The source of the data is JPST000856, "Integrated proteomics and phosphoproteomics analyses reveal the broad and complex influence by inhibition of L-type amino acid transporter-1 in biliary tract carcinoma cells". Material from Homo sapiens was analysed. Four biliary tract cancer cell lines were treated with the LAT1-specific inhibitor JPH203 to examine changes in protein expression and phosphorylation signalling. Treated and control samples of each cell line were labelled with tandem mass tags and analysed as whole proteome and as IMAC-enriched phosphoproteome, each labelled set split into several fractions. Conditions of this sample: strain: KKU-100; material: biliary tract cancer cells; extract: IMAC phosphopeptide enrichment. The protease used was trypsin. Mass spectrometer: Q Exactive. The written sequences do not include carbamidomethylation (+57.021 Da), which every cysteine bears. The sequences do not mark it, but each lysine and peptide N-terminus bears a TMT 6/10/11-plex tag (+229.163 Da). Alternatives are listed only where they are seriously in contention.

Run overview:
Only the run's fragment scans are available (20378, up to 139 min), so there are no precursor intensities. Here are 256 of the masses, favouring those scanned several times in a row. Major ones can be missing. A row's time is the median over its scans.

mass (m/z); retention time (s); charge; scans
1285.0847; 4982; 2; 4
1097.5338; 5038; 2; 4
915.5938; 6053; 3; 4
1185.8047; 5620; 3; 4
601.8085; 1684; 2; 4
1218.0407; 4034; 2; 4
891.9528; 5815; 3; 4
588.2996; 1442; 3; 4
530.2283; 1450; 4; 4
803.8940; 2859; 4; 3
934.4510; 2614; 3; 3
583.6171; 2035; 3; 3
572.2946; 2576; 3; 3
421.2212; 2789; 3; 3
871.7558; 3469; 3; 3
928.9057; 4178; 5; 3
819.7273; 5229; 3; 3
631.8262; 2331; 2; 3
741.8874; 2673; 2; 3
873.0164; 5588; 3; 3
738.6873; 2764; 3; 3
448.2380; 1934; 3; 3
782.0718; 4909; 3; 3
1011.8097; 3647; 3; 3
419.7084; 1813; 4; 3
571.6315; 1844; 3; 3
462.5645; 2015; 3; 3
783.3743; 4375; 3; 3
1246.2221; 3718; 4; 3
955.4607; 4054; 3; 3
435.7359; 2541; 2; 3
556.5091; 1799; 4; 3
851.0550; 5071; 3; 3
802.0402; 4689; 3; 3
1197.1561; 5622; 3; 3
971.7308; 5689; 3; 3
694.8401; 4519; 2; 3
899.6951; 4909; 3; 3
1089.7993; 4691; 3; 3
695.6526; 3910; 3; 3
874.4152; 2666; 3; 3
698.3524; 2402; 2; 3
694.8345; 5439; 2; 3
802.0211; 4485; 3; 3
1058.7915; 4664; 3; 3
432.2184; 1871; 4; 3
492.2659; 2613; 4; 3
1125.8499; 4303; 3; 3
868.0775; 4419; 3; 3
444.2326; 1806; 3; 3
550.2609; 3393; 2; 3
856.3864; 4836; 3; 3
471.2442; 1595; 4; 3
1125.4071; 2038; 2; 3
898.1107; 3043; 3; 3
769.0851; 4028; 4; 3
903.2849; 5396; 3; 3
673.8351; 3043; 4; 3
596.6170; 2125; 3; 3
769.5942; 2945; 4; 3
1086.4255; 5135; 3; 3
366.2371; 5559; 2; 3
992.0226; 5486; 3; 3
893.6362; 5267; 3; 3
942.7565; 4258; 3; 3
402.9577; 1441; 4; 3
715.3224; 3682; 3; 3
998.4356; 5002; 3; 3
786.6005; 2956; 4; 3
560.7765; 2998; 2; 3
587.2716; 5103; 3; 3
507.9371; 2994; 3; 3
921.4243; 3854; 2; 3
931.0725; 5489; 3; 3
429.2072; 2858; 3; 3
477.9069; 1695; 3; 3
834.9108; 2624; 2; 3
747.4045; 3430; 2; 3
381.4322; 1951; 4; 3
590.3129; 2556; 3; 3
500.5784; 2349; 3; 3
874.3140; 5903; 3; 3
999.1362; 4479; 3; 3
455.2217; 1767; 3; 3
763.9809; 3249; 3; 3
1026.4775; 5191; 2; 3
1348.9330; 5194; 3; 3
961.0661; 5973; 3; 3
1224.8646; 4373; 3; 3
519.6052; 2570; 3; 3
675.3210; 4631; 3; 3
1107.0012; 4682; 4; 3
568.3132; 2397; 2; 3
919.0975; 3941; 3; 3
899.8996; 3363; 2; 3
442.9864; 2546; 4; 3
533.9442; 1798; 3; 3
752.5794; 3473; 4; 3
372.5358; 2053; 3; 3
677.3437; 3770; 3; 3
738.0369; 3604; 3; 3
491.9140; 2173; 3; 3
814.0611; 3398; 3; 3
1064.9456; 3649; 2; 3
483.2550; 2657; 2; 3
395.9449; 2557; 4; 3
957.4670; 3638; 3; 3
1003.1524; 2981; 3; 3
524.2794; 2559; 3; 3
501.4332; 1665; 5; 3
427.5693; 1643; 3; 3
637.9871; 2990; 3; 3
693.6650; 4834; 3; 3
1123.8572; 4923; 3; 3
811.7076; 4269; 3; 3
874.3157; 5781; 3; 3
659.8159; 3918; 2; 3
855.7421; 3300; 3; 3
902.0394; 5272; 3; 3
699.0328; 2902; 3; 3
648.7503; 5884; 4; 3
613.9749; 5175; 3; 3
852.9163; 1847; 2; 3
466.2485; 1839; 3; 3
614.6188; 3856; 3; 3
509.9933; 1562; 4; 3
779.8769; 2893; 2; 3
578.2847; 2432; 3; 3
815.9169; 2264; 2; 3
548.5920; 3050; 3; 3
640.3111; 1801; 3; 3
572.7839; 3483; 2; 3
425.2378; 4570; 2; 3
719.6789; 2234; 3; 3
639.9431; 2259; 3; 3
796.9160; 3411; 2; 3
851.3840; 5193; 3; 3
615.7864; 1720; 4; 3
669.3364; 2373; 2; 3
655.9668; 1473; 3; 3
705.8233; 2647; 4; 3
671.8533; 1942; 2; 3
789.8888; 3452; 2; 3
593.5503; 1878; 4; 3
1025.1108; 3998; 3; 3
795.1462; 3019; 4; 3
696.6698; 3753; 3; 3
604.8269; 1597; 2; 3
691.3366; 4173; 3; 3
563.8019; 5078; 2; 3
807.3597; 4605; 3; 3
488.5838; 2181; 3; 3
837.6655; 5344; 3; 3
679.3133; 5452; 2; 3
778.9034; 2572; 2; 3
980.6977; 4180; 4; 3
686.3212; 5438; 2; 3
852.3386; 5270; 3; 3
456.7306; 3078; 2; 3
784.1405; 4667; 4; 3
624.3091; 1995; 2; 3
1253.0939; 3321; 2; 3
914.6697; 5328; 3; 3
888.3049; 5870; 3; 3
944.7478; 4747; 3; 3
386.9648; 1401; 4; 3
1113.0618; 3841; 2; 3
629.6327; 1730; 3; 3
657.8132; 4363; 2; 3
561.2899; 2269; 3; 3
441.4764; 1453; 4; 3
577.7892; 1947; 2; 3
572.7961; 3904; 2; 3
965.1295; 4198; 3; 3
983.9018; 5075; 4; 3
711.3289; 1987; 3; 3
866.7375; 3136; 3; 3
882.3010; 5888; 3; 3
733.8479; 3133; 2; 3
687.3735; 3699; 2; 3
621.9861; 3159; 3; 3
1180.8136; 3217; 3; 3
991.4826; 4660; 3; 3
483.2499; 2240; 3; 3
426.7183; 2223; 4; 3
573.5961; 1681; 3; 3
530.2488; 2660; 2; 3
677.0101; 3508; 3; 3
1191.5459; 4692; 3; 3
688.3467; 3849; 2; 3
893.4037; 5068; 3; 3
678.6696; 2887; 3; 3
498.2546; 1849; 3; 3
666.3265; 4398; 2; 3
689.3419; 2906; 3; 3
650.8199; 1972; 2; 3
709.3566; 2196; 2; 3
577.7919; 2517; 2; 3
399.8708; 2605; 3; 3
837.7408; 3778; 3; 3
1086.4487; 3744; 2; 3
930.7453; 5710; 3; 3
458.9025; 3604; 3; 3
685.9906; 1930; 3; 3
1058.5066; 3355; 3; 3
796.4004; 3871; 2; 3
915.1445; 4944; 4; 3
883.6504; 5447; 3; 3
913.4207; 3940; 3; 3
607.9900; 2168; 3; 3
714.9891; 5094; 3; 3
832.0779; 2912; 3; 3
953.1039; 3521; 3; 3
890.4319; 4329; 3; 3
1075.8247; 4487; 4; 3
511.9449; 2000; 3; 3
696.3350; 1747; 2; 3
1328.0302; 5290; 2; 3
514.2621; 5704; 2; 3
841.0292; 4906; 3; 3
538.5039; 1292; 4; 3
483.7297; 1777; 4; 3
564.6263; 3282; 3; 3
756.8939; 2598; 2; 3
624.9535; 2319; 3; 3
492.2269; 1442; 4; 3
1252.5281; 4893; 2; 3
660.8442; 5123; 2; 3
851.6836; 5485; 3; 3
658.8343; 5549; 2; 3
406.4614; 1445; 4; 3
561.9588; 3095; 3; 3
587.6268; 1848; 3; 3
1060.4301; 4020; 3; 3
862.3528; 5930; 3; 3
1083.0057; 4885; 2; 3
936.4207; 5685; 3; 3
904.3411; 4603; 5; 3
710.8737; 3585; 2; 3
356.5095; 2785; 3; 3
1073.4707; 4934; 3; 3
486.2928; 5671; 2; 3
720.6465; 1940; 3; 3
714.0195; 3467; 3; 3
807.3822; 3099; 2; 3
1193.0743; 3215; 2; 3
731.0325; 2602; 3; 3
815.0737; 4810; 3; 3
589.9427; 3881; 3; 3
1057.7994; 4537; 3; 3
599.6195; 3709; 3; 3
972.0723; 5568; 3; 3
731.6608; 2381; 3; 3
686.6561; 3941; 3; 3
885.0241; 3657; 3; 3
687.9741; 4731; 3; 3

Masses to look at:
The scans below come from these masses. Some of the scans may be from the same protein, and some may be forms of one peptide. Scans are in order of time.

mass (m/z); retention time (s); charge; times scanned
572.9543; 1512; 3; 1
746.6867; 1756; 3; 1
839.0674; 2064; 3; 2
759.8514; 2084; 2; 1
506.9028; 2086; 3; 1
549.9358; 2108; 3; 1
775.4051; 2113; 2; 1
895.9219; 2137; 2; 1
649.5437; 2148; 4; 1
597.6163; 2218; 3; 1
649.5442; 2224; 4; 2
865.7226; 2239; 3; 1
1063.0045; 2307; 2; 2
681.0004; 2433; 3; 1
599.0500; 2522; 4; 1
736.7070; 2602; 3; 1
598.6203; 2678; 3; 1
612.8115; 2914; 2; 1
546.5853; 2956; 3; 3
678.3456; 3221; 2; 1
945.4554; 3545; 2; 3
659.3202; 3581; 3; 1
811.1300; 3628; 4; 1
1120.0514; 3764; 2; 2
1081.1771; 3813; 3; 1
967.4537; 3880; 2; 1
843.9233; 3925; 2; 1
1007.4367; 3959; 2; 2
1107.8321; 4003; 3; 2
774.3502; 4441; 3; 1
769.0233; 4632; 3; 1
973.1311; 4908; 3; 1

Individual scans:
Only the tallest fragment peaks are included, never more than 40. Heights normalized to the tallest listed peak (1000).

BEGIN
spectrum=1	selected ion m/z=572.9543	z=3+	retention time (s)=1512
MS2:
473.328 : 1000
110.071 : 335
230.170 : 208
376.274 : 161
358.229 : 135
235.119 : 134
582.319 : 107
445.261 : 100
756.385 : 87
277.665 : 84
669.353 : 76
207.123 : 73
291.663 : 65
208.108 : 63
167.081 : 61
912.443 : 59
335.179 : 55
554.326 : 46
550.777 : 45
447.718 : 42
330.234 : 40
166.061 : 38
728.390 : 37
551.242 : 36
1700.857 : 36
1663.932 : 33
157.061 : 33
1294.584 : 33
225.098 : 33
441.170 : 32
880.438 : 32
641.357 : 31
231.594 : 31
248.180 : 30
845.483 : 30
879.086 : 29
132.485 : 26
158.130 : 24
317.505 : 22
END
Sequences that fit: {"QSHSSSS(+79.97)PHPK": "80%", "QSHSSS(+79.97)SPHPK": "15%"}
The peaks do not settle the modification site.
Fragment annotation for the leading candidate: y1 = 376.274, y2 = 473.328, b1 = 358.229, b2 = 445.261, b3 = 582.319, b3²⁺ = 291.663, b4 = 669.353, b4²⁺ = 335.179, b5 = 756.385, b7-H3PO4 = 912.443, a1 = 330.234, a3 = 554.326, a4 = 641.357, a5 = 728.390, PH-CO internal = 207.123, SH internal = 225.098, PH internal = 235.119, H immonium = 110.071, whole tag = 230.170

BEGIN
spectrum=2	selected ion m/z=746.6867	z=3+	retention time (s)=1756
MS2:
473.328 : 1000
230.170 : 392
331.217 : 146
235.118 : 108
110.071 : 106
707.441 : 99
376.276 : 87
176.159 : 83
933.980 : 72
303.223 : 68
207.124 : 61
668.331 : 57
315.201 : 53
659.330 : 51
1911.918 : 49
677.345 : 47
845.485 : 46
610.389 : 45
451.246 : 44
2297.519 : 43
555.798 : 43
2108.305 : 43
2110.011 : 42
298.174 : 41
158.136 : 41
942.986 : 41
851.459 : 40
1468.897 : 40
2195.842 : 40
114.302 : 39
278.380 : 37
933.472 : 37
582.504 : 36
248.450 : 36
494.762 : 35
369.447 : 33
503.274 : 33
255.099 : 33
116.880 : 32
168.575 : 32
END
Sequences that fit: {"TPSRQSHSSS(+79.97)S(+79.97)PHPK": "20%", "TPSRQSHSS(+79.97)SS(+79.97)PHPK": "15%", "TPSRQS(+79.97)HSSSS(+79.97)PHPK": "10%", "TPS(+79.97)RQSHSSSS(+79.97)PHPK": "10%"}
The peaks do not settle the modification site.
Fragment annotation for the leading candidate: y1 = 376.276, y2 = 473.328, y3 = 610.389, y4 = 707.441, b1 = 331.217, b8²⁺ = 555.798, b7-H2O²⁺ = 503.274, a1 = 303.223, PH-CO internal = 207.124, PH internal = 235.118, H immonium = 110.071, whole tag = 230.170

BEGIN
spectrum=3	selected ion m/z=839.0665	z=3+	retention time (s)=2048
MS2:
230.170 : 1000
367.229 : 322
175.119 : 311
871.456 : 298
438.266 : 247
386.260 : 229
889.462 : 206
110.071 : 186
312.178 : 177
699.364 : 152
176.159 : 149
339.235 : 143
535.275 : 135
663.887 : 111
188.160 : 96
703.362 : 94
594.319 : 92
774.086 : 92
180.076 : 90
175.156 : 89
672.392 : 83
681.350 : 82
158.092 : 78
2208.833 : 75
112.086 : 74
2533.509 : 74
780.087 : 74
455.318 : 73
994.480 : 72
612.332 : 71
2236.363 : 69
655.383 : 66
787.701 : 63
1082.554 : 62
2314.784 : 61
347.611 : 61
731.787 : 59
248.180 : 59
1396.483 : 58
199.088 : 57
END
Sequences that fit: {"HASSSPES(+79.97)PKPAPAPGS(+79.97)HR": "95%"}
Fragment annotation: y1 = 175.119, y2 = 312.178, b1 = 367.229, b2 = 438.266, b4 = 612.332, b5 = 699.364, y1-NH3 = 158.092, y5-H3PO4 = 535.275, y7-H3PO4 = 703.362, y9-H3PO4 = 871.456, b4-H2O = 594.319, b5-H2O = 681.350, b8-H3PO4 = 994.480, a1 = 339.235, PK internal = 455.318, H immonium = 110.071, R-NH3 immonium = 112.086, whole tag = 230.170

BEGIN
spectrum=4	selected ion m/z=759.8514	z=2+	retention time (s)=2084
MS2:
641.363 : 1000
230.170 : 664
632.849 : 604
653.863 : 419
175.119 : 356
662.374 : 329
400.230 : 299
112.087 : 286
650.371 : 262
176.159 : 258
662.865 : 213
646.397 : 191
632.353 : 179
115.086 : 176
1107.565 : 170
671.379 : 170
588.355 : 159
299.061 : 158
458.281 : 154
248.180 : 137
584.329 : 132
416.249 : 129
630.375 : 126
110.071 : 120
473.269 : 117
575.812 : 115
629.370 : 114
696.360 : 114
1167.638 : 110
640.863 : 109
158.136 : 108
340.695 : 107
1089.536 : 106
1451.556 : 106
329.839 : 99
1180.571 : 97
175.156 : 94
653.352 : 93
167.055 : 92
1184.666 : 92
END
Sequences that fit: {"WGRS(+79.97)RS(+79.97)PQR": "90%"}
Fragment annotation: y1 = 175.119, y3 = 400.230, b1 = 416.249, b2 = 473.269, b3 = 629.370, R-NH3 immonium = 112.087, whole tag = 230.170

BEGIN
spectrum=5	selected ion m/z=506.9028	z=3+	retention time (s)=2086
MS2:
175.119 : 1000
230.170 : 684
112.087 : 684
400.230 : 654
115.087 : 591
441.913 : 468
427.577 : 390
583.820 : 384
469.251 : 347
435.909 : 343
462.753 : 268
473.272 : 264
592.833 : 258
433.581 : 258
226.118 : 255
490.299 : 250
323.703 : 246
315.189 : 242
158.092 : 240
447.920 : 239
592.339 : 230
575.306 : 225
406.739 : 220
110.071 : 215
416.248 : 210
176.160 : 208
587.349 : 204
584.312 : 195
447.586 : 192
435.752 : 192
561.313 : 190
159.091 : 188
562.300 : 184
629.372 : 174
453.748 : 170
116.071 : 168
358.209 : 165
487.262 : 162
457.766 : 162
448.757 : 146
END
The same neutral mass as scan 4, in a different charge state and at about the same time. Shared peaks include scan 4's b1, b2, b3, y1 and y3.
Sequences that fit: {"WGRS(+79.97)RS(+79.97)PQR": "99%"}
Fragment annotation: y1 = 175.119, y3 = 400.230, b1 = 416.248, b2 = 473.272, b3 = 629.372, b3²⁺ = 315.189, y1-NH3 = 158.092, y4-H3PO4 = 469.251, R-NH3 immonium = 112.087, W immonium = 159.091, whole tag = 230.170

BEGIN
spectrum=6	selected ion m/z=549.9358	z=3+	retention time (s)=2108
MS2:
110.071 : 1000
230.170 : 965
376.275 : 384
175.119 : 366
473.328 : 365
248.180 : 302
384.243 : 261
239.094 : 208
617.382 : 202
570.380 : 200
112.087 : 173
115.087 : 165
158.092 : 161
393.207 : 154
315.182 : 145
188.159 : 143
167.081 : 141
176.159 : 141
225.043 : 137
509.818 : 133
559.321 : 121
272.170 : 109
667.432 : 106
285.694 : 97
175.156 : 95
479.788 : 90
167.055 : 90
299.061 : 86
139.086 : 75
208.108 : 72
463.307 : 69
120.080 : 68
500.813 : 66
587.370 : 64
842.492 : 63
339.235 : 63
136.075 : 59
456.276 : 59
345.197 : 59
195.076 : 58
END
Sequences that fit: {"SRSS(+79.97)SS(+79.97)PPPK": "50%", "SRS(+79.97)SSS(+79.97)PPPK": "20%", "SRSS(+79.97)S(+79.97)SPPPK": "15%", "SRS(+79.97)SS(+79.97)SPPPK": "5%"}
The peaks do not settle the modification site.
Fragment annotation for the leading candidate: y1 = 376.275, y2 = 473.328, y3 = 570.380, y3²⁺ = 285.694, y4 = 667.432, b2-NH3 = 456.276, b4-H3PO4²⁺ = 315.182, R-NH3 immonium = 112.087, whole tag = 230.170

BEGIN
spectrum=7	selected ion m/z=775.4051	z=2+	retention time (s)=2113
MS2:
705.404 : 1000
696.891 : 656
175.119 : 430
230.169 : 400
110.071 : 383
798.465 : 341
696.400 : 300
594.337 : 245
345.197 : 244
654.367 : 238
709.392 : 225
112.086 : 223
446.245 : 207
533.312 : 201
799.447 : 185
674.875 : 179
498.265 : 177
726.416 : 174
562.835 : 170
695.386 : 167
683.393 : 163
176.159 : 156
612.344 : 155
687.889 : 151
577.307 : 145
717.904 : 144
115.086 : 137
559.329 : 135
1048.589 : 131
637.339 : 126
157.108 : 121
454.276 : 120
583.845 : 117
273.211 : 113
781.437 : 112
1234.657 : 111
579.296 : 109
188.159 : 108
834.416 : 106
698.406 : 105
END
Sequences that fit: {"DTLRT(+79.97)PPRER": "99%"}
Fragment annotation: y1 = 175.119, y5 = 654.367, b1 = 345.197, b2 = 446.245, b3 = 559.329, y1-H2O = 157.108, y5-NH3 = 637.339, b4-NH3 = 698.406, b5-H3PO4 = 798.465, parent-H3PO4²⁺ = 726.416, R-NH3 immonium = 112.086, whole tag = 230.169

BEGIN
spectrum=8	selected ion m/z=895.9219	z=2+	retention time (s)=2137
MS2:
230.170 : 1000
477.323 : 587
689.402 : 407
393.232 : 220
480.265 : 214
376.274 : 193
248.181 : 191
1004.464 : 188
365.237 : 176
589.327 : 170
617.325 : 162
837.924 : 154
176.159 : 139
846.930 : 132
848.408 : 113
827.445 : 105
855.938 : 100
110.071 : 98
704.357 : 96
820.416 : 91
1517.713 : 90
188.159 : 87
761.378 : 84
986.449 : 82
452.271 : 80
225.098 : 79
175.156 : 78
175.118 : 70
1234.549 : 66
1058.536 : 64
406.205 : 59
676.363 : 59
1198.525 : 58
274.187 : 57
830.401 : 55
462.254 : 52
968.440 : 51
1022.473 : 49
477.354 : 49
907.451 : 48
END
Sequences that fit: {"YSHSGSSS(+79.97)PDTK": "90%", "YSHSGSS(+79.97)SPDTK": "5%"}
The peaks do not settle the modification site.
Fragment annotation for the leading candidate: y1 = 376.274, y2 = 477.323, y4 = 689.402, b1 = 393.232, b2 = 480.265, b3 = 617.325, b4 = 704.357, b5 = 761.378, b6 = 848.408, b2-H2O = 462.254, b6-H2O = 830.401, b8-H3PO4 = 1004.464, a1 = 365.237, a2 = 452.271, a3 = 589.327, a4 = 676.363, a6 = 820.416, parent-H3PO4²⁺ = 846.930, SH internal = 225.098, H immonium = 110.071, whole tag = 230.170

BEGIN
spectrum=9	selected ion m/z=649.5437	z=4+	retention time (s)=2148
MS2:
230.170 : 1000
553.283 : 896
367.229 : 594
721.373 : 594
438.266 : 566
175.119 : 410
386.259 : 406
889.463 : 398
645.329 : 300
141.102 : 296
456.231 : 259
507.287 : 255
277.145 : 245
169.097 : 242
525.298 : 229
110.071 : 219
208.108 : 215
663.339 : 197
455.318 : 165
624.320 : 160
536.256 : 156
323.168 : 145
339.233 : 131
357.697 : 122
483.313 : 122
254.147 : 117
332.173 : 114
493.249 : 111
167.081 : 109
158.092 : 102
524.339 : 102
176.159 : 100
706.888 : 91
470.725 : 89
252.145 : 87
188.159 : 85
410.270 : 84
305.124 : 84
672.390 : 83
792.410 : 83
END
Relative to scan 3, this peptide measures about 79.97 Da heavier. The peaks in common include that scan's b1, b2 and y1.
Sequences that fit: {"HASS(+79.97)S(+79.97)PES(+79.97)PKPAPAPGSHR": "65%", "HAS(+79.97)SS(+79.97)PES(+79.97)PKPAPAPGSHR": "15%", "HAS(+79.97)S(+79.97)SPES(+79.97)PKPAPAPGSHR": "5%", "HAS(+79.97)S(+79.97)S(+79.97)PESPKPAPAPGSHR": "5%"}
The peaks do not settle the modification site.
Fragment annotation for the leading candidate: y1 = 175.119, y4 = 456.231, y5 = 553.283, y5²⁺ = 277.145, y6 = 624.320, y7 = 721.373, y8 = 792.410, y9 = 889.463, y11²⁺ = 672.390, b1 = 367.229, b2 = 438.266, b3 = 525.298, y1-NH3 = 158.092, y5-NH3 = 536.256, b3-H2O = 507.287, b3-H2O²⁺ = 254.147, a1 = 339.233, a2 = 410.270, PA-CO internal = 141.102, PA internal = 169.097, PAPG internal = 323.168, PK internal = 455.318, H immonium = 110.071, whole tag = 230.170

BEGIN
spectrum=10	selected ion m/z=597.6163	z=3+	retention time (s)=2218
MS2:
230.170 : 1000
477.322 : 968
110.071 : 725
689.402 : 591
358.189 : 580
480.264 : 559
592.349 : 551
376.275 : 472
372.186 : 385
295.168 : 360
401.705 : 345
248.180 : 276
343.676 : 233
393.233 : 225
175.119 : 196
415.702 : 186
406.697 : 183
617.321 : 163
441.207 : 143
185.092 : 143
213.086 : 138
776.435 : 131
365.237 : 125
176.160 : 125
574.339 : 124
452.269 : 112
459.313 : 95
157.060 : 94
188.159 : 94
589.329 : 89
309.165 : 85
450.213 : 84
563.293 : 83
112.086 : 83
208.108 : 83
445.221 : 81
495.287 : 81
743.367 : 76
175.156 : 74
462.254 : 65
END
The same neutral mass as scan 8, at another charge. A modification may sit on another residue here, which would move the fragments between the two sites. Recurring here: scan 8's b1, b2, b3, y1, y2 and y4.
Sequences that fit: {"YSHS(+79.97)GSSSPDTK": "99%"}
Fragment annotation: y1 = 376.275, y2 = 477.322, y3 = 592.349, y4 = 689.402, y5 = 776.435, b1 = 393.233, b2 = 480.264, b3 = 617.321, b3²⁺ = 309.165, y2-H2O = 459.313, y3-H2O = 574.339, b2-H2O = 462.254, b4-H3PO4²⁺ = 343.676, b5-H3PO4 = 743.367, b5-H3PO4²⁺ = 372.186, b6-H3PO4²⁺ = 415.702, a1 = 365.237, a2 = 452.269, a3 = 589.329, SP internal = 185.092, PD internal = 213.086, H immonium = 110.071, whole tag = 230.170

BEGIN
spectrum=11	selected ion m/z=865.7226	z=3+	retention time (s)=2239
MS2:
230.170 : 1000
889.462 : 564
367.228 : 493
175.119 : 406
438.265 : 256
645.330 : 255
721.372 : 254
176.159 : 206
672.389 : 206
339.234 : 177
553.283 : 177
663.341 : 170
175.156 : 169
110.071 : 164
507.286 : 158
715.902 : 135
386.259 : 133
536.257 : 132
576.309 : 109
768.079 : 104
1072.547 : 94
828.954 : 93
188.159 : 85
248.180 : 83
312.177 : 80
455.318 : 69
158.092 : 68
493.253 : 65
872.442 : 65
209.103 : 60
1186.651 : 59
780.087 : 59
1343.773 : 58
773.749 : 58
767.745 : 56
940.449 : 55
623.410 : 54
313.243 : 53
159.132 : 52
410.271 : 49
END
Relative to scan 3, this peptide measures about 79.97 Da heavier. Recurring here: that scan's b1, b2, y1 and y2.
Sequences that fit: {"HAS(+79.97)S(+79.97)S(+79.97)PESPKPAPAPGSHR": "90%"}
Fragment annotation: y1 = 175.119, y2 = 312.177, y5 = 553.283, y7 = 721.372, y9 = 889.462, y11 = 1343.773, y11²⁺ = 672.389, y12²⁺ = 715.902, y14²⁺ = 828.954, b1 = 367.228, b2 = 438.265, y1-NH3 = 158.092, y5-NH3 = 536.257, y9-NH3 = 872.442, b3-H3PO4 = 507.286, a1 = 339.234, a2 = 410.271, PK internal = 455.318, PKPA internal = 623.410, H immonium = 110.071, whole tag = 230.170

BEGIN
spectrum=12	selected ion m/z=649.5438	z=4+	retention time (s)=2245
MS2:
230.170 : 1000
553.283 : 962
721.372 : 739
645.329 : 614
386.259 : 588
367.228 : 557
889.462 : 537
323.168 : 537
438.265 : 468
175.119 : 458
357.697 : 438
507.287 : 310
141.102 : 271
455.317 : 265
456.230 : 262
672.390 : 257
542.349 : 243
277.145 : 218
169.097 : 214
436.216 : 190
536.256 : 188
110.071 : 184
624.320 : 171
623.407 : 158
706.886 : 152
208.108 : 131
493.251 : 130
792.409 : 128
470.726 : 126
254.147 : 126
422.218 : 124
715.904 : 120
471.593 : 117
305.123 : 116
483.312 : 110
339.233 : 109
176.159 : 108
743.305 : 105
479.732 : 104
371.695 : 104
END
The same neutral mass as scan 11, in a different charge state and at about the same time. Recurring here: scan 11's b1, b2, y1, y5, y7, y9, y11²⁺ and y12²⁺.
Sequences that fit: {"HAS(+79.97)S(+79.97)S(+79.97)PESPKPAPAPGSHR": "75%", "HAS(+79.97)SS(+79.97)PES(+79.97)PKPAPAPGSHR": "10%", "HAS(+79.97)S(+79.97)SPES(+79.97)PKPAPAPGSHR": "5%"}
The peaks do not settle the modification site.
Fragment annotation for the leading candidate: y1 = 175.119, y4 = 456.230, y5 = 553.283, y5²⁺ = 277.145, y6 = 624.320, y7 = 721.372, y8 = 792.409, y9 = 889.462, y11²⁺ = 672.390, y12²⁺ = 715.904, b1 = 367.228, b2 = 438.265, y5-NH3 = 536.256, b3-H3PO4 = 507.287, b3-H3PO4²⁺ = 254.147, a1 = 339.233, PA-CO internal = 141.102, PA internal = 169.097, PAPG internal = 323.168, PK internal = 455.317, SPK internal = 542.349, PKPA internal = 623.407, H immonium = 110.071, whole tag = 230.170

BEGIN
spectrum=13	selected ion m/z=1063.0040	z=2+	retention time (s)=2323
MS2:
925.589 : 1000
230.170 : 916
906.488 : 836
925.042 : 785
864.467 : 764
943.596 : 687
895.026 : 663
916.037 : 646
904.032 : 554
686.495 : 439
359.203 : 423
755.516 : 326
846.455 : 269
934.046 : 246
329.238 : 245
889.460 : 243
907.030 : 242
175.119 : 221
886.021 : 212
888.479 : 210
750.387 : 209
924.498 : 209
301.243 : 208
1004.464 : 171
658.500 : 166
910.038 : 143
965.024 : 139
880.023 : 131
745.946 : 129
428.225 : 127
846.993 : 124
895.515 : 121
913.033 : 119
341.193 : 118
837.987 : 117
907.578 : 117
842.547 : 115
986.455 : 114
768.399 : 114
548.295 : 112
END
Sequences that fit: {"VKSS(+79.97)T(+79.97)PPRQS(+79.97)PSR": "60%", "VKS(+79.97)ST(+79.97)PPRQS(+79.97)PSR": "30%"}
The peaks do not settle the modification site.
Fragment annotation for the leading candidate: y1 = 175.119, y3 = 359.203, y8 = 1004.464, b1 = 329.238, b2 = 686.495, y3-H2O = 341.193, y4-H3PO4 = 428.225, y8-H3PO4 = 906.488, y8-H2O = 986.455, b3-H2O = 755.516, b4-H3PO4 = 842.547, a1 = 301.243, a2 = 658.500, whole tag = 230.170

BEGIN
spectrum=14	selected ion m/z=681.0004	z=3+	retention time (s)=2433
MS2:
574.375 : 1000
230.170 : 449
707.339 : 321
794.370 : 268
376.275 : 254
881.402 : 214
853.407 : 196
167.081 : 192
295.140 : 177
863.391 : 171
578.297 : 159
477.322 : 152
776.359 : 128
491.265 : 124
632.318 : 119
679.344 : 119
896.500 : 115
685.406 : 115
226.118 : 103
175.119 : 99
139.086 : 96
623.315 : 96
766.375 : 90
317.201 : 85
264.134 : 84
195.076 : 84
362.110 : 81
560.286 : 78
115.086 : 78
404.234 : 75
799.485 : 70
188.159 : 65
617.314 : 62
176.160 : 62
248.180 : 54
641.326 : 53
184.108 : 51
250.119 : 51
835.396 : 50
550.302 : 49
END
Sequences that fit: {"SSSSESSPPS(+79.97)PQPTK": "98%"}
Fragment annotation: y1 = 376.275, y2 = 477.322, y3 = 574.375, y5 = 799.485, b1 = 317.201, b2 = 404.234, b3 = 491.265, b4 = 578.297, b5 = 707.339, b6 = 794.370, b7 = 881.402, y4-NH3 = 685.406, b4-H2O = 560.286, b6-H2O = 776.359, b7-H2O = 863.391, a4 = 550.302, a5 = 679.344, a6 = 766.375, a7 = 853.407, PQ internal = 226.118, PPS(+79.97) internal = 362.110, whole tag = 230.170

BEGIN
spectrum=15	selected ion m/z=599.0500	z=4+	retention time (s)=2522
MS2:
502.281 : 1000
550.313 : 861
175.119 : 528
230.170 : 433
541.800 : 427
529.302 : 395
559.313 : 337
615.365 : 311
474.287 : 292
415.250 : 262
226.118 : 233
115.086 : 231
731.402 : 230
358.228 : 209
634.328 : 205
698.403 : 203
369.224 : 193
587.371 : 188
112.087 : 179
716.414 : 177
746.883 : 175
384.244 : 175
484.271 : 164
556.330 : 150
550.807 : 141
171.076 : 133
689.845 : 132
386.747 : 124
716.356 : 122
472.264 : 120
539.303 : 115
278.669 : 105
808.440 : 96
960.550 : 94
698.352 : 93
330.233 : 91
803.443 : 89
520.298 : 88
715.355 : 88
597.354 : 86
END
Sequences that fit: {"QGSITSPQANEQSVT(+79.97)PQRR": "70%", "QGSITSPQANEQS(+79.97)VTPQRR": "25%"}
The peaks do not settle the modification site.
Fragment annotation for the leading candidate: y1 = 175.119, y4 = 556.330, y4²⁺ = 278.669, b1 = 358.228, b2 = 415.250, b3 = 502.281, b4 = 615.365, b5 = 716.414, b6 = 803.443, y4-NH3 = 539.303, y11-H3PO4²⁺ = 634.328, y12-H3PO4²⁺ = 698.352, y13-H3PO4²⁺ = 746.883, b3-H2O = 484.271, b4-H2O = 597.354, b5-H2O = 698.403, a1 = 330.233, a3 = 474.287, a4 = 587.371, PQ internal = 226.118, R-NH3 immonium = 112.087, whole tag = 230.170

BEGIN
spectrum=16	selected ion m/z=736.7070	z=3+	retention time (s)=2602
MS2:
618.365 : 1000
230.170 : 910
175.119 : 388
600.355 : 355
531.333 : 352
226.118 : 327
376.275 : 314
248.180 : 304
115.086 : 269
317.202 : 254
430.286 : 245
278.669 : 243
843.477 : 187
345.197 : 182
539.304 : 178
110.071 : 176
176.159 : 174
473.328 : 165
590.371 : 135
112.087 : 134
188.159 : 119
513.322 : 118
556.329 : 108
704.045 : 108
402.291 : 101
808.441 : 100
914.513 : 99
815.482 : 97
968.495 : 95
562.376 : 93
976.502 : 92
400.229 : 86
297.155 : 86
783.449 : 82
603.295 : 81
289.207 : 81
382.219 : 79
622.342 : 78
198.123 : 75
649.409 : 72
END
Sequences that fit: {"SITSPQANEQSVT(+79.97)PQRR": "70%", "SITSPQANEQS(+79.97)VTPQRR": "30%"}
The peaks do not settle the modification site.
Fragment annotation for the leading candidate: y1 = 175.119, y4 = 556.329, y4²⁺ = 278.669, b1 = 317.202, b2 = 430.286, b3 = 531.333, b4 = 618.365, b6 = 843.477, b7 = 914.513, y4-NH3 = 539.304, b3-H2O = 513.322, b4-H2O = 600.355, a1 = 289.207, a2 = 402.291, a4 = 590.371, a6 = 815.482, parent-H3PO4³⁺ = 704.045, PQ-CO internal = 198.123, PQ internal = 226.118, PQA internal = 297.155, PQR internal = 382.219, R-NH3 immonium = 112.087, whole tag = 230.170

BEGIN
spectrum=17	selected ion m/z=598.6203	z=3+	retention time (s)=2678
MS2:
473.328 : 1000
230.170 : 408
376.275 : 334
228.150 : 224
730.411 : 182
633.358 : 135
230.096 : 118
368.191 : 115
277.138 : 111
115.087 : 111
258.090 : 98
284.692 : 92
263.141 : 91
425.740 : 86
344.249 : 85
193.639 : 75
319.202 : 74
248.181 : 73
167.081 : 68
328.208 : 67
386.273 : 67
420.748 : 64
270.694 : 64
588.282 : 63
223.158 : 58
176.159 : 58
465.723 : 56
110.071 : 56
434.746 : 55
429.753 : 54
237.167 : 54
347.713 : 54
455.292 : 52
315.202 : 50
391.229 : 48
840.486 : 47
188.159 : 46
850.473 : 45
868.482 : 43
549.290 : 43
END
Sequences that fit: {"RS(+79.97)LSGSS(+79.97)PCPK": "55%", "RS(+79.97)LS(+79.97)GSSPCPK": "25%", "RS(+79.97)LSGS(+79.97)SPCPK": "15%"}
The peaks do not settle the modification site.
Fragment annotation for the leading candidate: y1 = 376.275, y2 = 473.328, y2²⁺ = 237.167, y3 = 633.358, y4 = 730.411, b1 = 386.273, b1²⁺ = 193.639, b2²⁺ = 277.138, b2-H3PO4 = 455.292, b2-H3PO4²⁺ = 228.150, b3-H3PO4²⁺ = 284.692, b4-H3PO4²⁺ = 328.208, b4-H2O²⁺ = 368.191, PC-CO internal = 230.096, PC internal = 258.090, whole tag = 230.170

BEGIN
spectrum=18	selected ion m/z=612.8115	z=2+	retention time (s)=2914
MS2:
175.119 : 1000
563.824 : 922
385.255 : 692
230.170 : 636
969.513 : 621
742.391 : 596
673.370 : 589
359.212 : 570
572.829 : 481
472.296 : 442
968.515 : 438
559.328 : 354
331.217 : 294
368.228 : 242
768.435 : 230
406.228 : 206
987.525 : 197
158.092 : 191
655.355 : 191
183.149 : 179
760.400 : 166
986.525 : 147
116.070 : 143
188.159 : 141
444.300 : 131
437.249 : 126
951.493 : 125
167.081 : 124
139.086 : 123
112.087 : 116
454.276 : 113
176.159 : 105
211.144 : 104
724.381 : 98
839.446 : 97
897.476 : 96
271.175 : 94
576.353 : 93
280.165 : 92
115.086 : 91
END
Sequences that fit: {"ELSNS(+79.97)PLR": "99%"}
Fragment annotation: y1 = 175.119, y3 = 385.255, b1 = 359.212, b2 = 472.296, b3 = 559.328, b4 = 673.370, y1-NH3 = 158.092, y2-NH3 = 271.175, y3-NH3 = 368.228, y4-H3PO4 = 454.276, y7-H3PO4 = 768.435, b4-H2O = 655.355, b5-H3PO4 = 742.391, b6-H3PO4 = 839.446, a1 = 331.217, a2 = 444.300, parent-H3PO4²⁺ = 563.824, PL-CO internal = 183.149, PL internal = 211.144, R-NH3 immonium = 112.087, whole tag = 230.170

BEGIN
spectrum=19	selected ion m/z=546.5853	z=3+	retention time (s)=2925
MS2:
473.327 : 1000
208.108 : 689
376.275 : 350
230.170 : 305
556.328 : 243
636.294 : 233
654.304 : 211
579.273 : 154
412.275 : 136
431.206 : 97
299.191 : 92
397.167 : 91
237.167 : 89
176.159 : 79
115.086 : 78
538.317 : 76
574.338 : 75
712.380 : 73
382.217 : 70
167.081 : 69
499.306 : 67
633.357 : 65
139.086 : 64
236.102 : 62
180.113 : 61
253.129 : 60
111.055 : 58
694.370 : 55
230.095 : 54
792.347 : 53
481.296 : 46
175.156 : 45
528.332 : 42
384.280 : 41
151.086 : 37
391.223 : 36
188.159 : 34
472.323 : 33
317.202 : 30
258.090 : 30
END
Sequences that fit: {"S(+79.97)LSGSS(+79.97)PCPK": "90%", "S(+79.97)LSGS(+79.97)SPCPK": "5%"}
The peaks do not settle the modification site.
Fragment annotation for the leading candidate: y1 = 376.275, y2 = 473.327, y2²⁺ = 237.167, y3 = 633.357, b1 = 397.167, b4 = 654.304, b2-H3PO4 = 412.275, b3-H3PO4 = 499.306, b3-H2O = 579.273, b4-H3PO4 = 556.328, b4-H2O = 636.294, PC-CO internal = 230.095, PC internal = 258.090, whole tag = 230.170

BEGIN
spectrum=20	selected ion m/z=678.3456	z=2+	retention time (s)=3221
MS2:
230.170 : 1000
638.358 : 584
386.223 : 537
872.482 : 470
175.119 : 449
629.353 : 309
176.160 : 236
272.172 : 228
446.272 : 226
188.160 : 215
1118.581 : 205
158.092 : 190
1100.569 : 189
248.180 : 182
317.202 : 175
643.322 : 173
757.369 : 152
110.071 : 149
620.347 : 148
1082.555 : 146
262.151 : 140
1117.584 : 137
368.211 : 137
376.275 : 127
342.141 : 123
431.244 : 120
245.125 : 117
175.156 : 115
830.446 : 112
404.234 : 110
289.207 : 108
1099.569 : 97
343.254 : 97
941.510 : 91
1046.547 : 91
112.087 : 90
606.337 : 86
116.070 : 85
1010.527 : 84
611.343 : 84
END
Sequences that fit: {"SS(+79.97)PVTELASR": "95%"}
Fragment annotation: y1 = 175.119, y2 = 262.151, y4 = 446.272, y8 = 872.482, b1 = 317.202, y1-NH3 = 158.092, y2-NH3 = 245.125, y9-H3PO4 = 941.510, b2-H3PO4 = 386.223, a1 = 289.207, parent-H3PO4²⁺ = 629.353, PVTELA internal = 611.343, R-NH3 immonium = 112.087, whole tag = 230.170

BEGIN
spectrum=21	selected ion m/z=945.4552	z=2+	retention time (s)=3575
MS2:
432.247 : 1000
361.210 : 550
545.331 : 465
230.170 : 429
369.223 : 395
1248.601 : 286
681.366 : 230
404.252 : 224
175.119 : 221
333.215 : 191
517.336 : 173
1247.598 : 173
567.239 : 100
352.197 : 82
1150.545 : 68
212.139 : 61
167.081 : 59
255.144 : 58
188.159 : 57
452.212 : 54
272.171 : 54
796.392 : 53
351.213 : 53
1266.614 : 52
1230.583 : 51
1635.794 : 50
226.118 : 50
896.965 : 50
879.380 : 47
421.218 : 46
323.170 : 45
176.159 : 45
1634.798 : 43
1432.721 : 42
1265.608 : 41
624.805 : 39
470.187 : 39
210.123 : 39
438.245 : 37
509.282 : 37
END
Sequences that fit: {"MALPPQEDATAS(+79.97)PPR": "85%", "MALPPQEDAT(+79.97)ASPPR": "15%"}
The peaks do not settle the modification site.
Fragment annotation for the leading candidate: y1 = 175.119, y2 = 272.171, y3 = 369.223, b1 = 361.210, b2 = 432.247, b3 = 545.331, y2-NH3 = 255.144, y3-H2O = 351.213, y3-NH3 = 352.197, y4-H3PO4 = 438.245, y5-H3PO4 = 509.282, y7-H3PO4 = 681.366, y8-H3PO4 = 796.392, y10-H2O²⁺ = 567.239, y11-H3PO4 = 1150.545, y12-H3PO4 = 1247.598, b10-NH3 = 1266.614, a1 = 333.215, a2 = 404.252, a3 = 517.336, PQ internal = 226.118, PPQ internal = 323.170, PPQE internal = 452.212, PQED internal = 470.187, whole tag = 230.170

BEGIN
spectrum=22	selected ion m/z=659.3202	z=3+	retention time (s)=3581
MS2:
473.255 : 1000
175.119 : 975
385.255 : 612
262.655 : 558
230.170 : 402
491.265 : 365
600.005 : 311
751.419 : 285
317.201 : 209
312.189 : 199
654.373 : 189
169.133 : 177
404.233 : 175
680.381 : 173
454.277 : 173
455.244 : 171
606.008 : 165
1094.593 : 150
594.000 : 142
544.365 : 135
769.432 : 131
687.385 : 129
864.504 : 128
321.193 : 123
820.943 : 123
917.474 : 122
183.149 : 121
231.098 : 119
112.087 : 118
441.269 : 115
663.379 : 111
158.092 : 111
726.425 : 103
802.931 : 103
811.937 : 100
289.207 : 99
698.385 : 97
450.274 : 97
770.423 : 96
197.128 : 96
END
Sequences that fit: {"SSSPVTELAS(+79.97)RS(+79.97)PIR": "60%", "SSSPVT(+79.97)ELASRS(+79.97)PIR": "30%", "SSS(+79.97)PVTELASRS(+79.97)PIR": "5%"}
The peaks do not settle the modification site.
Fragment annotation for the leading candidate: y1 = 175.119, y3 = 385.255, b1 = 317.201, b2 = 404.233, b3 = 491.265, b5 = 687.385, b7 = 917.474, y1-NH3 = 158.092, y4-H3PO4 = 454.277, b3-H2O = 473.255, b6-H2O = 770.423, a1 = 289.207, PV-CO internal = 169.133, PV internal = 197.128, TE internal = 231.098, R-NH3 immonium = 112.087, whole tag = 230.170

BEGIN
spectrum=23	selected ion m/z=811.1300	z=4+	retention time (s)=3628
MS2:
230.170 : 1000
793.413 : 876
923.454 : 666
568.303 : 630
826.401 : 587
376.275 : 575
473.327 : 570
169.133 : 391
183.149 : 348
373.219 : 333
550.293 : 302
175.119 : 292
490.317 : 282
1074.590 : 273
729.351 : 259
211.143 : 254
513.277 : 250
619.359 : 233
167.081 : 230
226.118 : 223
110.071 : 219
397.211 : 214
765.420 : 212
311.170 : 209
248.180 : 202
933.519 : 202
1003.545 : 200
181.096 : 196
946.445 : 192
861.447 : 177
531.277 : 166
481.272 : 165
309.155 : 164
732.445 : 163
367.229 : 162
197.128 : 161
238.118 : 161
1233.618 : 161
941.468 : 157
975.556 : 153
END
Sequences that fit: {"HGGSPQPLATT(+79.97)PLSQEPVNPPSEAS(+79.97)PTR": "60%", "HGGSPQPLAT(+79.97)TPLSQEPVNPPSEAS(+79.97)PTR": "10%", "HGGSPQPLATTPLS(+79.97)QEPVNPPSEAS(+79.97)PTR": "10%"}
The peaks do not settle the modification site.
Fragment annotation for the leading candidate: y1 = 175.119, y3 = 373.219, b1 = 367.229, b3 = 481.272, b4 = 568.303, b6 = 793.413, b6²⁺ = 397.211, b8 = 1003.545, b9 = 1074.590, y5-H3PO4 = 513.277, y7-H3PO4 = 729.351, y8-H3PO4 = 826.401, y9-H3PO4 = 923.454, y12-H3PO4 = 1233.618, b4-H2O = 550.293, a6 = 765.420, a8 = 975.556, PV-CO internal = 169.133, PL-CO internal = 183.149, PV internal = 197.128, PL internal = 211.143, PQ internal = 226.118, NPP internal = 309.155, PVN internal = 311.170, H immonium = 110.071, whole tag = 230.170

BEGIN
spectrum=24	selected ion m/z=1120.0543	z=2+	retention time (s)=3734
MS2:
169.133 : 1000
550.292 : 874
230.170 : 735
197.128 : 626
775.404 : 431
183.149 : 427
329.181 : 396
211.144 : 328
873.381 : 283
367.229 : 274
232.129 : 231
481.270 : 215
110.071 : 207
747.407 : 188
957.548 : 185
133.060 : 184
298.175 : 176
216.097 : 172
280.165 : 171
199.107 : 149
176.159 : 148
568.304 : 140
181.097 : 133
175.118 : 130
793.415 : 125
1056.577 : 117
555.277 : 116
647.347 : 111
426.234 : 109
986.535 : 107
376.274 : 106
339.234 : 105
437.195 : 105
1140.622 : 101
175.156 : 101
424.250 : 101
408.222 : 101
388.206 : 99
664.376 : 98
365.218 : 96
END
Sequences that fit: {"HGGS(+79.97)PQPLATTPLSQEPVN": "55%", "HGGSPQPLATT(+79.97)PLSQEPVN": "30%", "HGGSPQPLATTPLS(+79.97)QEPVN": "5%"}
The peaks do not settle the modification site.
Fragment annotation for the leading candidate: y1 = 133.060, y2 = 232.129, y3 = 329.181, b1 = 367.229, b2 = 424.250, b3 = 481.270, b6 = 873.381, b4-H3PO4 = 550.292, b5-H3PO4 = 647.347, b6-H3PO4 = 775.404, b9-H3PO4 = 1056.577, a1 = 339.234, PLS-H2O internal = 280.165, PLS internal = 298.175, PLSQ internal = 426.234, PLSQE internal = 555.277, H immonium = 110.071, whole tag = 230.170

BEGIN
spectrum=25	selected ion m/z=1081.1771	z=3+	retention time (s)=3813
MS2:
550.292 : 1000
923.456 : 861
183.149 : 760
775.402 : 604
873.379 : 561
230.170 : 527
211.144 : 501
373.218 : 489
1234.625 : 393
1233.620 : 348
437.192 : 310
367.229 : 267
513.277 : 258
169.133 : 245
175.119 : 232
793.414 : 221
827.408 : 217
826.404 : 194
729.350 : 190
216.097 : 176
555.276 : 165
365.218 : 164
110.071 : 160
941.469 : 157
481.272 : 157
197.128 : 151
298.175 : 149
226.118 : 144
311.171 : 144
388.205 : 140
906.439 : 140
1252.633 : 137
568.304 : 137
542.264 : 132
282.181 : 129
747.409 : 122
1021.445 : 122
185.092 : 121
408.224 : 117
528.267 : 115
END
Sequences that fit: {"HGGS(+79.97)PQPLATTPLSQEPVNPPSEAS(+79.97)PTR": "90%"}
Fragment annotation: y1 = 175.119, y3 = 373.218, y9 = 1021.445, b1 = 367.229, b3 = 481.272, b6 = 873.379, b6²⁺ = 437.192, b8²⁺ = 542.264, b14²⁺ = 827.408, y5-H3PO4 = 513.277, y7-H3PO4 = 729.350, y8-H3PO4 = 826.404, y9-H3PO4 = 923.456, y12-H3PO4 = 1233.620, b4-H3PO4 = 550.292, b6-H3PO4 = 775.402, b6-H3PO4²⁺ = 388.205, PV-CO internal = 169.133, PL-CO internal = 183.149, PS internal = 185.092, PV internal = 197.128, PL internal = 211.144, SQ internal = 216.097, PQ internal = 226.118, PLA internal = 282.181, PLS internal = 298.175, PVN internal = 311.171, PVNP internal = 408.224, PLSQE internal = 555.276, H immonium = 110.071, whole tag = 230.170, y12-H3PO4 iso1 = 1234.625

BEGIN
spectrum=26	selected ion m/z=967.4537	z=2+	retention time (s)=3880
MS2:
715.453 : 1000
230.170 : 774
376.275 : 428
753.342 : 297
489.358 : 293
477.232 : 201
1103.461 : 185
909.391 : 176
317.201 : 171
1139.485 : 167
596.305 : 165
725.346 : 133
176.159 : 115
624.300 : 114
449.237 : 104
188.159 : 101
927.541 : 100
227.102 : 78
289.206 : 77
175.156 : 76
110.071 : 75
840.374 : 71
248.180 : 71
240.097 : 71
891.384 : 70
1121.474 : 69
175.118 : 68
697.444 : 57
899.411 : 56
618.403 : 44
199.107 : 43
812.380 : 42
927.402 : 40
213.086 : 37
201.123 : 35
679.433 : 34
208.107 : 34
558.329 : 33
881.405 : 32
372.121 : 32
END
Sequences that fit: {"SCFESS(+79.97)PDPELK": "98%"}
Fragment annotation: y1 = 376.275, y2 = 489.358, y3 = 618.403, y4 = 715.453, y6 = 927.541, b1 = 317.201, b2 = 477.232, b3 = 624.300, b4 = 753.342, b5 = 840.374, y4-H2O = 697.444, b6-H3PO4 = 909.391, b8-H3PO4 = 1121.474, a1 = 289.206, a2 = 449.237, a3 = 596.305, a4 = 725.346, a5 = 812.380, PE-CO internal = 199.107, PD internal = 213.086, PE internal = 227.102, whole tag = 230.170

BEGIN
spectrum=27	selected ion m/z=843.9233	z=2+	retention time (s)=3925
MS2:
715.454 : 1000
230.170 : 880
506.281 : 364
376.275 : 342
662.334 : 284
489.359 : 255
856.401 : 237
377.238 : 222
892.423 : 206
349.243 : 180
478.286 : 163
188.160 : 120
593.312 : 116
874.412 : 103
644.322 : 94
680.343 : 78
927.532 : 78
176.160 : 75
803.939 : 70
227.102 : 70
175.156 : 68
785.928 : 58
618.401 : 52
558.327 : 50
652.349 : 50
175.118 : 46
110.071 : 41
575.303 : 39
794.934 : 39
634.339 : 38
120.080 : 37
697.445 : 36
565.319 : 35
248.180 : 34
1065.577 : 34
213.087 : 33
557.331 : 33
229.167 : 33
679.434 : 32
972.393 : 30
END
Against scan 26, the neutral mass is about 247.06 Da lighter. Shared peaks include that scan's y1, y2, y3, y4 and y6. Shifted by that mass: scan 26's b3 to 377.238 (b1 here), b4 to 506.281 (b2 here), b5 to 593.312 (b3 here).
Sequences that fit: {"FESS(+79.97)PDPELK": "98%"}
Fragment annotation: y1 = 376.275, y2 = 489.359, y3 = 618.401, y4 = 715.454, y6 = 927.532, b1 = 377.238, b2 = 506.281, b3 = 593.312, b6 = 972.393, y4-H2O = 697.445, b3-H2O = 575.303, b4-H3PO4 = 662.334, b6-H3PO4 = 874.412, a1 = 349.243, a2 = 478.286, a3 = 565.319, parent-H3PO4²⁺ = 794.934, PD internal = 213.087, PE internal = 227.102, F immonium = 120.080, whole tag = 230.170

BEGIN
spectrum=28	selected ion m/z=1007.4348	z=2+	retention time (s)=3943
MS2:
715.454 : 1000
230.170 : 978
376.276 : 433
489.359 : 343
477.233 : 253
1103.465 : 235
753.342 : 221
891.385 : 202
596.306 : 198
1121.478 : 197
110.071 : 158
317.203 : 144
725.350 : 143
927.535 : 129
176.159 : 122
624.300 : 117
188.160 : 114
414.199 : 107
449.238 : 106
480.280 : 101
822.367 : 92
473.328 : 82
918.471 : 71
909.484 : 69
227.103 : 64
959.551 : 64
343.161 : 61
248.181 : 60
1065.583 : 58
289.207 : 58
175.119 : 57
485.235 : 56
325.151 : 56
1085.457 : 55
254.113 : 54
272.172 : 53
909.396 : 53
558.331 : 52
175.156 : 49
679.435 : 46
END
Compared with scan 26, this peptide measures about 79.96 Da heavier. Shared peaks include scan 26's b1, b2, b3, b4, y1, y2, y4 and y6.
Sequences that fit: {"SCFES(+79.97)S(+79.97)PDPELK": "99%"}
Fragment annotation: y1 = 376.276, y2 = 489.359, y4 = 715.454, y6 = 927.535, b1 = 317.203, b2 = 477.233, b3 = 624.300, b4 = 753.342, b5-H3PO4 = 822.367, a1 = 289.207, a2 = 449.238, a3 = 596.306, a4 = 725.350, PE internal = 227.103, whole tag = 230.170

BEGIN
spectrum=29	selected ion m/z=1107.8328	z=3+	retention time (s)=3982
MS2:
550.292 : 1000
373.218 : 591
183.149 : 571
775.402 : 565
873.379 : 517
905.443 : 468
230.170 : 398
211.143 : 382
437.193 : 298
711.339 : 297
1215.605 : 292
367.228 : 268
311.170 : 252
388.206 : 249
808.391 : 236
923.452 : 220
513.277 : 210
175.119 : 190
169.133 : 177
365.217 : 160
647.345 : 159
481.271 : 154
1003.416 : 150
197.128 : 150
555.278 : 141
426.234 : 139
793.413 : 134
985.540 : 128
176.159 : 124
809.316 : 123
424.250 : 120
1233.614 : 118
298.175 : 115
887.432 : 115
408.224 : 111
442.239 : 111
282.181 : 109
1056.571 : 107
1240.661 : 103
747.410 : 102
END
Relative to scan 25, this peptide measures about 79.97 Da heavier. Shared peaks include scan 25's b1, b3, b6, b6²⁺, y1 and y3.
Sequences that fit: {"HGGS(+79.97)PQPLATT(+79.97)PLSQEPVNPPSEAS(+79.97)PTR": "60%", "HGGS(+79.97)PQPLATTPLS(+79.97)QEPVNPPSEAS(+79.97)PTR": "20%", "HGGS(+79.97)PQPLAT(+79.97)TPLSQEPVNPPSEAS(+79.97)PTR": "15%"}
The peaks do not settle the modification site.
Fragment annotation for the leading candidate: y1 = 175.119, y3 = 373.218, b1 = 367.228, b2 = 424.250, b3 = 481.271, b6 = 873.379, b6²⁺ = 437.193, y4-H3PO4 = 442.239, y5-H3PO4 = 513.277, y7-H2O = 809.316, y9-H3PO4 = 923.452, y9-H2O = 1003.416, y12-H3PO4 = 1233.614, b4-H3PO4 = 550.292, b5-H3PO4 = 647.345, b6-H3PO4 = 775.402, b6-H3PO4²⁺ = 388.206, b8-H3PO4 = 985.540, b9-H3PO4 = 1056.571, PV-CO internal = 169.133, PL-CO internal = 183.149, PV internal = 197.128, PL internal = 211.143, PLA internal = 282.181, PLS internal = 298.175, PVN internal = 311.170, PVNP internal = 408.224, PLSQ internal = 426.234, PLSQE internal = 555.278, whole tag = 230.170

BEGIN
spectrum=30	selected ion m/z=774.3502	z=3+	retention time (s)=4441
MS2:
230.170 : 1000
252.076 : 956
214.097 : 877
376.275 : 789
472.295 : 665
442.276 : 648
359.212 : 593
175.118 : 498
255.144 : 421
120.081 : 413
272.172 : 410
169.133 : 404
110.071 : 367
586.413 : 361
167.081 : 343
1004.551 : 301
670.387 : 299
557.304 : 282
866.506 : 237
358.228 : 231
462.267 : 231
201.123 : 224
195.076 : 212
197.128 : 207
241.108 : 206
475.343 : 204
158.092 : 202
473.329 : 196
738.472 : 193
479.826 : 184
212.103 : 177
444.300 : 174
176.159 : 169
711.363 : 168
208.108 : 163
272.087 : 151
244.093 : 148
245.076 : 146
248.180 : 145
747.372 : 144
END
Sequences that fit: {"AGM(+15.99)SS(+79.97)NQSISS(+79.97)PVLDAVPR": "20%", "AGM(+15.99)S(+79.97)SNQSISS(+79.97)PVLDAVPR": "15%", "AGM(+15.99)S(+79.97)S(+79.97)NQSISSPVLDAVPR": "15%", "AGM(+15.99)SS(+79.97)NQS(+79.97)ISSPVLDAVPR": "10%"}
The peaks do not settle the modification site.
Fragment annotation for the leading candidate: y1 = 175.118, y2 = 272.172, y4 = 442.276, y5 = 557.304, y6 = 670.387, y8 = 866.506, b2 = 358.228, y1-NH3 = 158.092, y2-NH3 = 255.144, whole tag = 230.170

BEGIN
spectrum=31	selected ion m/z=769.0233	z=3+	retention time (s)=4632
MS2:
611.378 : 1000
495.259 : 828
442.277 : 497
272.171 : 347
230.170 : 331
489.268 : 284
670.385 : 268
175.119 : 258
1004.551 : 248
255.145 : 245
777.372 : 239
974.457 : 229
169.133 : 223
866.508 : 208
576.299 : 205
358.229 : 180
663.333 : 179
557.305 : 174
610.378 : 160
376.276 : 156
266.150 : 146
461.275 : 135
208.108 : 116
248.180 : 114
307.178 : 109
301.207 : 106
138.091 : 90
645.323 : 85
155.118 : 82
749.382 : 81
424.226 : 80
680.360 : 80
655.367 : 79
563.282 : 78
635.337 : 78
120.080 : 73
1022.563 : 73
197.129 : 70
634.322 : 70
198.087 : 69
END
Sequences that fit: {"AGMSSNQS(+79.97)ISS(+79.97)PVLDAVPR": "80%", "AGMSSNQS(+79.97)IS(+79.97)SPVLDAVPR": "15%"}
The peaks do not settle the modification site.
Fragment annotation for the leading candidate: y1 = 175.119, y2 = 272.171, y4 = 442.277, y5 = 557.305, y6 = 670.385, y8 = 866.508, b1 = 301.207, b2 = 358.229, b3 = 489.268, b4 = 576.299, b5 = 663.333, b6 = 777.372, y2-NH3 = 255.145, y10-H3PO4 = 1022.563, b5-H2O = 645.323, b8-H3PO4 = 974.457, a3 = 461.275, a5 = 635.337, a6 = 749.382, PV-CO internal = 169.133, PV internal = 197.129, whole tag = 230.170

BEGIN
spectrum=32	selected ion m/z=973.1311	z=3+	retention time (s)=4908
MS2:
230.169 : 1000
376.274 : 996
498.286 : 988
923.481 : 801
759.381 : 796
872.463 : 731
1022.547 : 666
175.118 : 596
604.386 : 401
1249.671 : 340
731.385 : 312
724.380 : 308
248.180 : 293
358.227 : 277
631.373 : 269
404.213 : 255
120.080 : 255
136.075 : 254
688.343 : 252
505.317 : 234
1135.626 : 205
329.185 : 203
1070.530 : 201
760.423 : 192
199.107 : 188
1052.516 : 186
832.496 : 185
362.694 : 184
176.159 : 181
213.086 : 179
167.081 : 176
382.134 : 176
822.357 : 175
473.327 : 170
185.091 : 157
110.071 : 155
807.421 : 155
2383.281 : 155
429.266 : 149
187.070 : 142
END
Sequences that fit: {"EQNSALPTS(+79.97)SQDEELM(+15.99)EVVEK": "35%", "EQNSALPTSS(+79.97)QDEELM(+15.99)EVVEK": "30%", "EQNSALPT(+79.97)SSQDEELM(+15.99)EVVEK": "25%"}
The peaks do not settle the modification site.
Fragment annotation for the leading candidate: y1 = 376.274, y2 = 505.317, y3 = 604.386, y5 = 832.496, b4 = 688.343, b5 = 759.381, b6 = 872.463, a5 = 731.385, whole tag = 230.169

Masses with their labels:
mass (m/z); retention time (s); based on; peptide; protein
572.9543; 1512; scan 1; QSHSSSS(+79.97)PHPK (site uncertain); SRRM2
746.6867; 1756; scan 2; TPSRQSHSSS(+79.97)S(+79.97)PHPK (only a guess); SRRM2, if the peptide is right
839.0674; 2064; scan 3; HASSSPES(+79.97)PKPAPAPGS(+79.97)HR; SRRM2
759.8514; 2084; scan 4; WGRS(+79.97)RS(+79.97)PQR; SRRM2
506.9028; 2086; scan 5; WGRS(+79.97)RS(+79.97)PQR; SRRM2
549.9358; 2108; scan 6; SRSS(+79.97)SS(+79.97)PPPK (site uncertain); SRRM2
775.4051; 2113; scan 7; DTLRT(+79.97)PPRER; SRRM2
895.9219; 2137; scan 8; YSHSGSSS(+79.97)PDTK (site uncertain); SRRM2
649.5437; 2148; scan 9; HASS(+79.97)S(+79.97)PES(+79.97)PKPAPAPGSHR (site uncertain); SRRM2
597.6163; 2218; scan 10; YSHS(+79.97)GSSSPDTK; SRRM2
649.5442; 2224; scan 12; HAS(+79.97)S(+79.97)S(+79.97)PESPKPAPAPGSHR (site uncertain); SRRM2
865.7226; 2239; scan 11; HAS(+79.97)S(+79.97)S(+79.97)PESPKPAPAPGSHR; SRRM2
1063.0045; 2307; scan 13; VKSS(+79.97)T(+79.97)PPRQS(+79.97)PSR (site uncertain); SRRM2
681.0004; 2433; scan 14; SSSSESSPPS(+79.97)PQPTK; SRRM2
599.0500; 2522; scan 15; QGSITSPQANEQSVT(+79.97)PQRR (site uncertain); SRRM2
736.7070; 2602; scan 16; SITSPQANEQSVT(+79.97)PQRR (site uncertain); SRRM2
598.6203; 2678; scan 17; RS(+79.97)LSGSS(+79.97)PCPK (site uncertain); SRRM2
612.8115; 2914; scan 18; ELSNS(+79.97)PLR; SRRM2
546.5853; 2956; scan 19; S(+79.97)LSGSS(+79.97)PCPK (site uncertain); SRRM2
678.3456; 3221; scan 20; SS(+79.97)PVTELASR; SRRM2
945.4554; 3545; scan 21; MALPPQEDATAS(+79.97)PPR (site uncertain); SRRM2
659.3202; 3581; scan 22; SSSPVTELAS(+79.97)RS(+79.97)PIR (site uncertain); SRRM2
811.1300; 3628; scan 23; HGGSPQPLATT(+79.97)PLSQEPVNPPSEAS(+79.97)PTR (site uncertain); SRRM2
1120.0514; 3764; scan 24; HGGS(+79.97)PQPLATTPLSQEPVN (site uncertain); SRRM2
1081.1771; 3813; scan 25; HGGS(+79.97)PQPLATTPLSQEPVNPPSEAS(+79.97)PTR; SRRM2
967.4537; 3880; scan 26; SCFESS(+79.97)PDPELK; SRRM2
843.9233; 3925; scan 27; FESS(+79.97)PDPELK; SRRM2
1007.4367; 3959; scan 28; SCFES(+79.97)S(+79.97)PDPELK; SRRM2
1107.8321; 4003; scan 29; HGGS(+79.97)PQPLATT(+79.97)PLSQEPVNPPSEAS(+79.97)PTR (site uncertain); SRRM2
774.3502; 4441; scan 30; AGM(+15.99)SS(+79.97)NQSISS(+79.97)PVLDAVPR (only a guess); SRRM2, if the peptide is right
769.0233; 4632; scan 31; AGMSSNQS(+79.97)ISS(+79.97)PVLDAVPR (site uncertain); SRRM2
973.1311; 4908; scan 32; EQNSALPTS(+79.97)SQDEELM(+15.99)EVVEK (site uncertain); SRRM2

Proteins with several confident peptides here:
- Scans 1, 3, 4, 5, 6, 7, 8, 9, 10, 11, 12, 13, 14, 15, 16, 17, 18, 19, 20, 21, 22, 23, 24, 25, 26, 27, 28, 29, 31 and 32: 22 peptides of Serine/arginine repetitive matrix protein 2 (SRRM2, Q9UQ35). These scans cover residues 374-401, 415-429, 433-451, 522-530, 777-787, 815-824, 833-843, 852-882, 899-911, 967-978, 1101-1115, 1168-1182, 1204-1213, 1224-1244, 1316-1323 and 1394-1412 of its 2752 residues. Scans 2 and 30 may belong here too.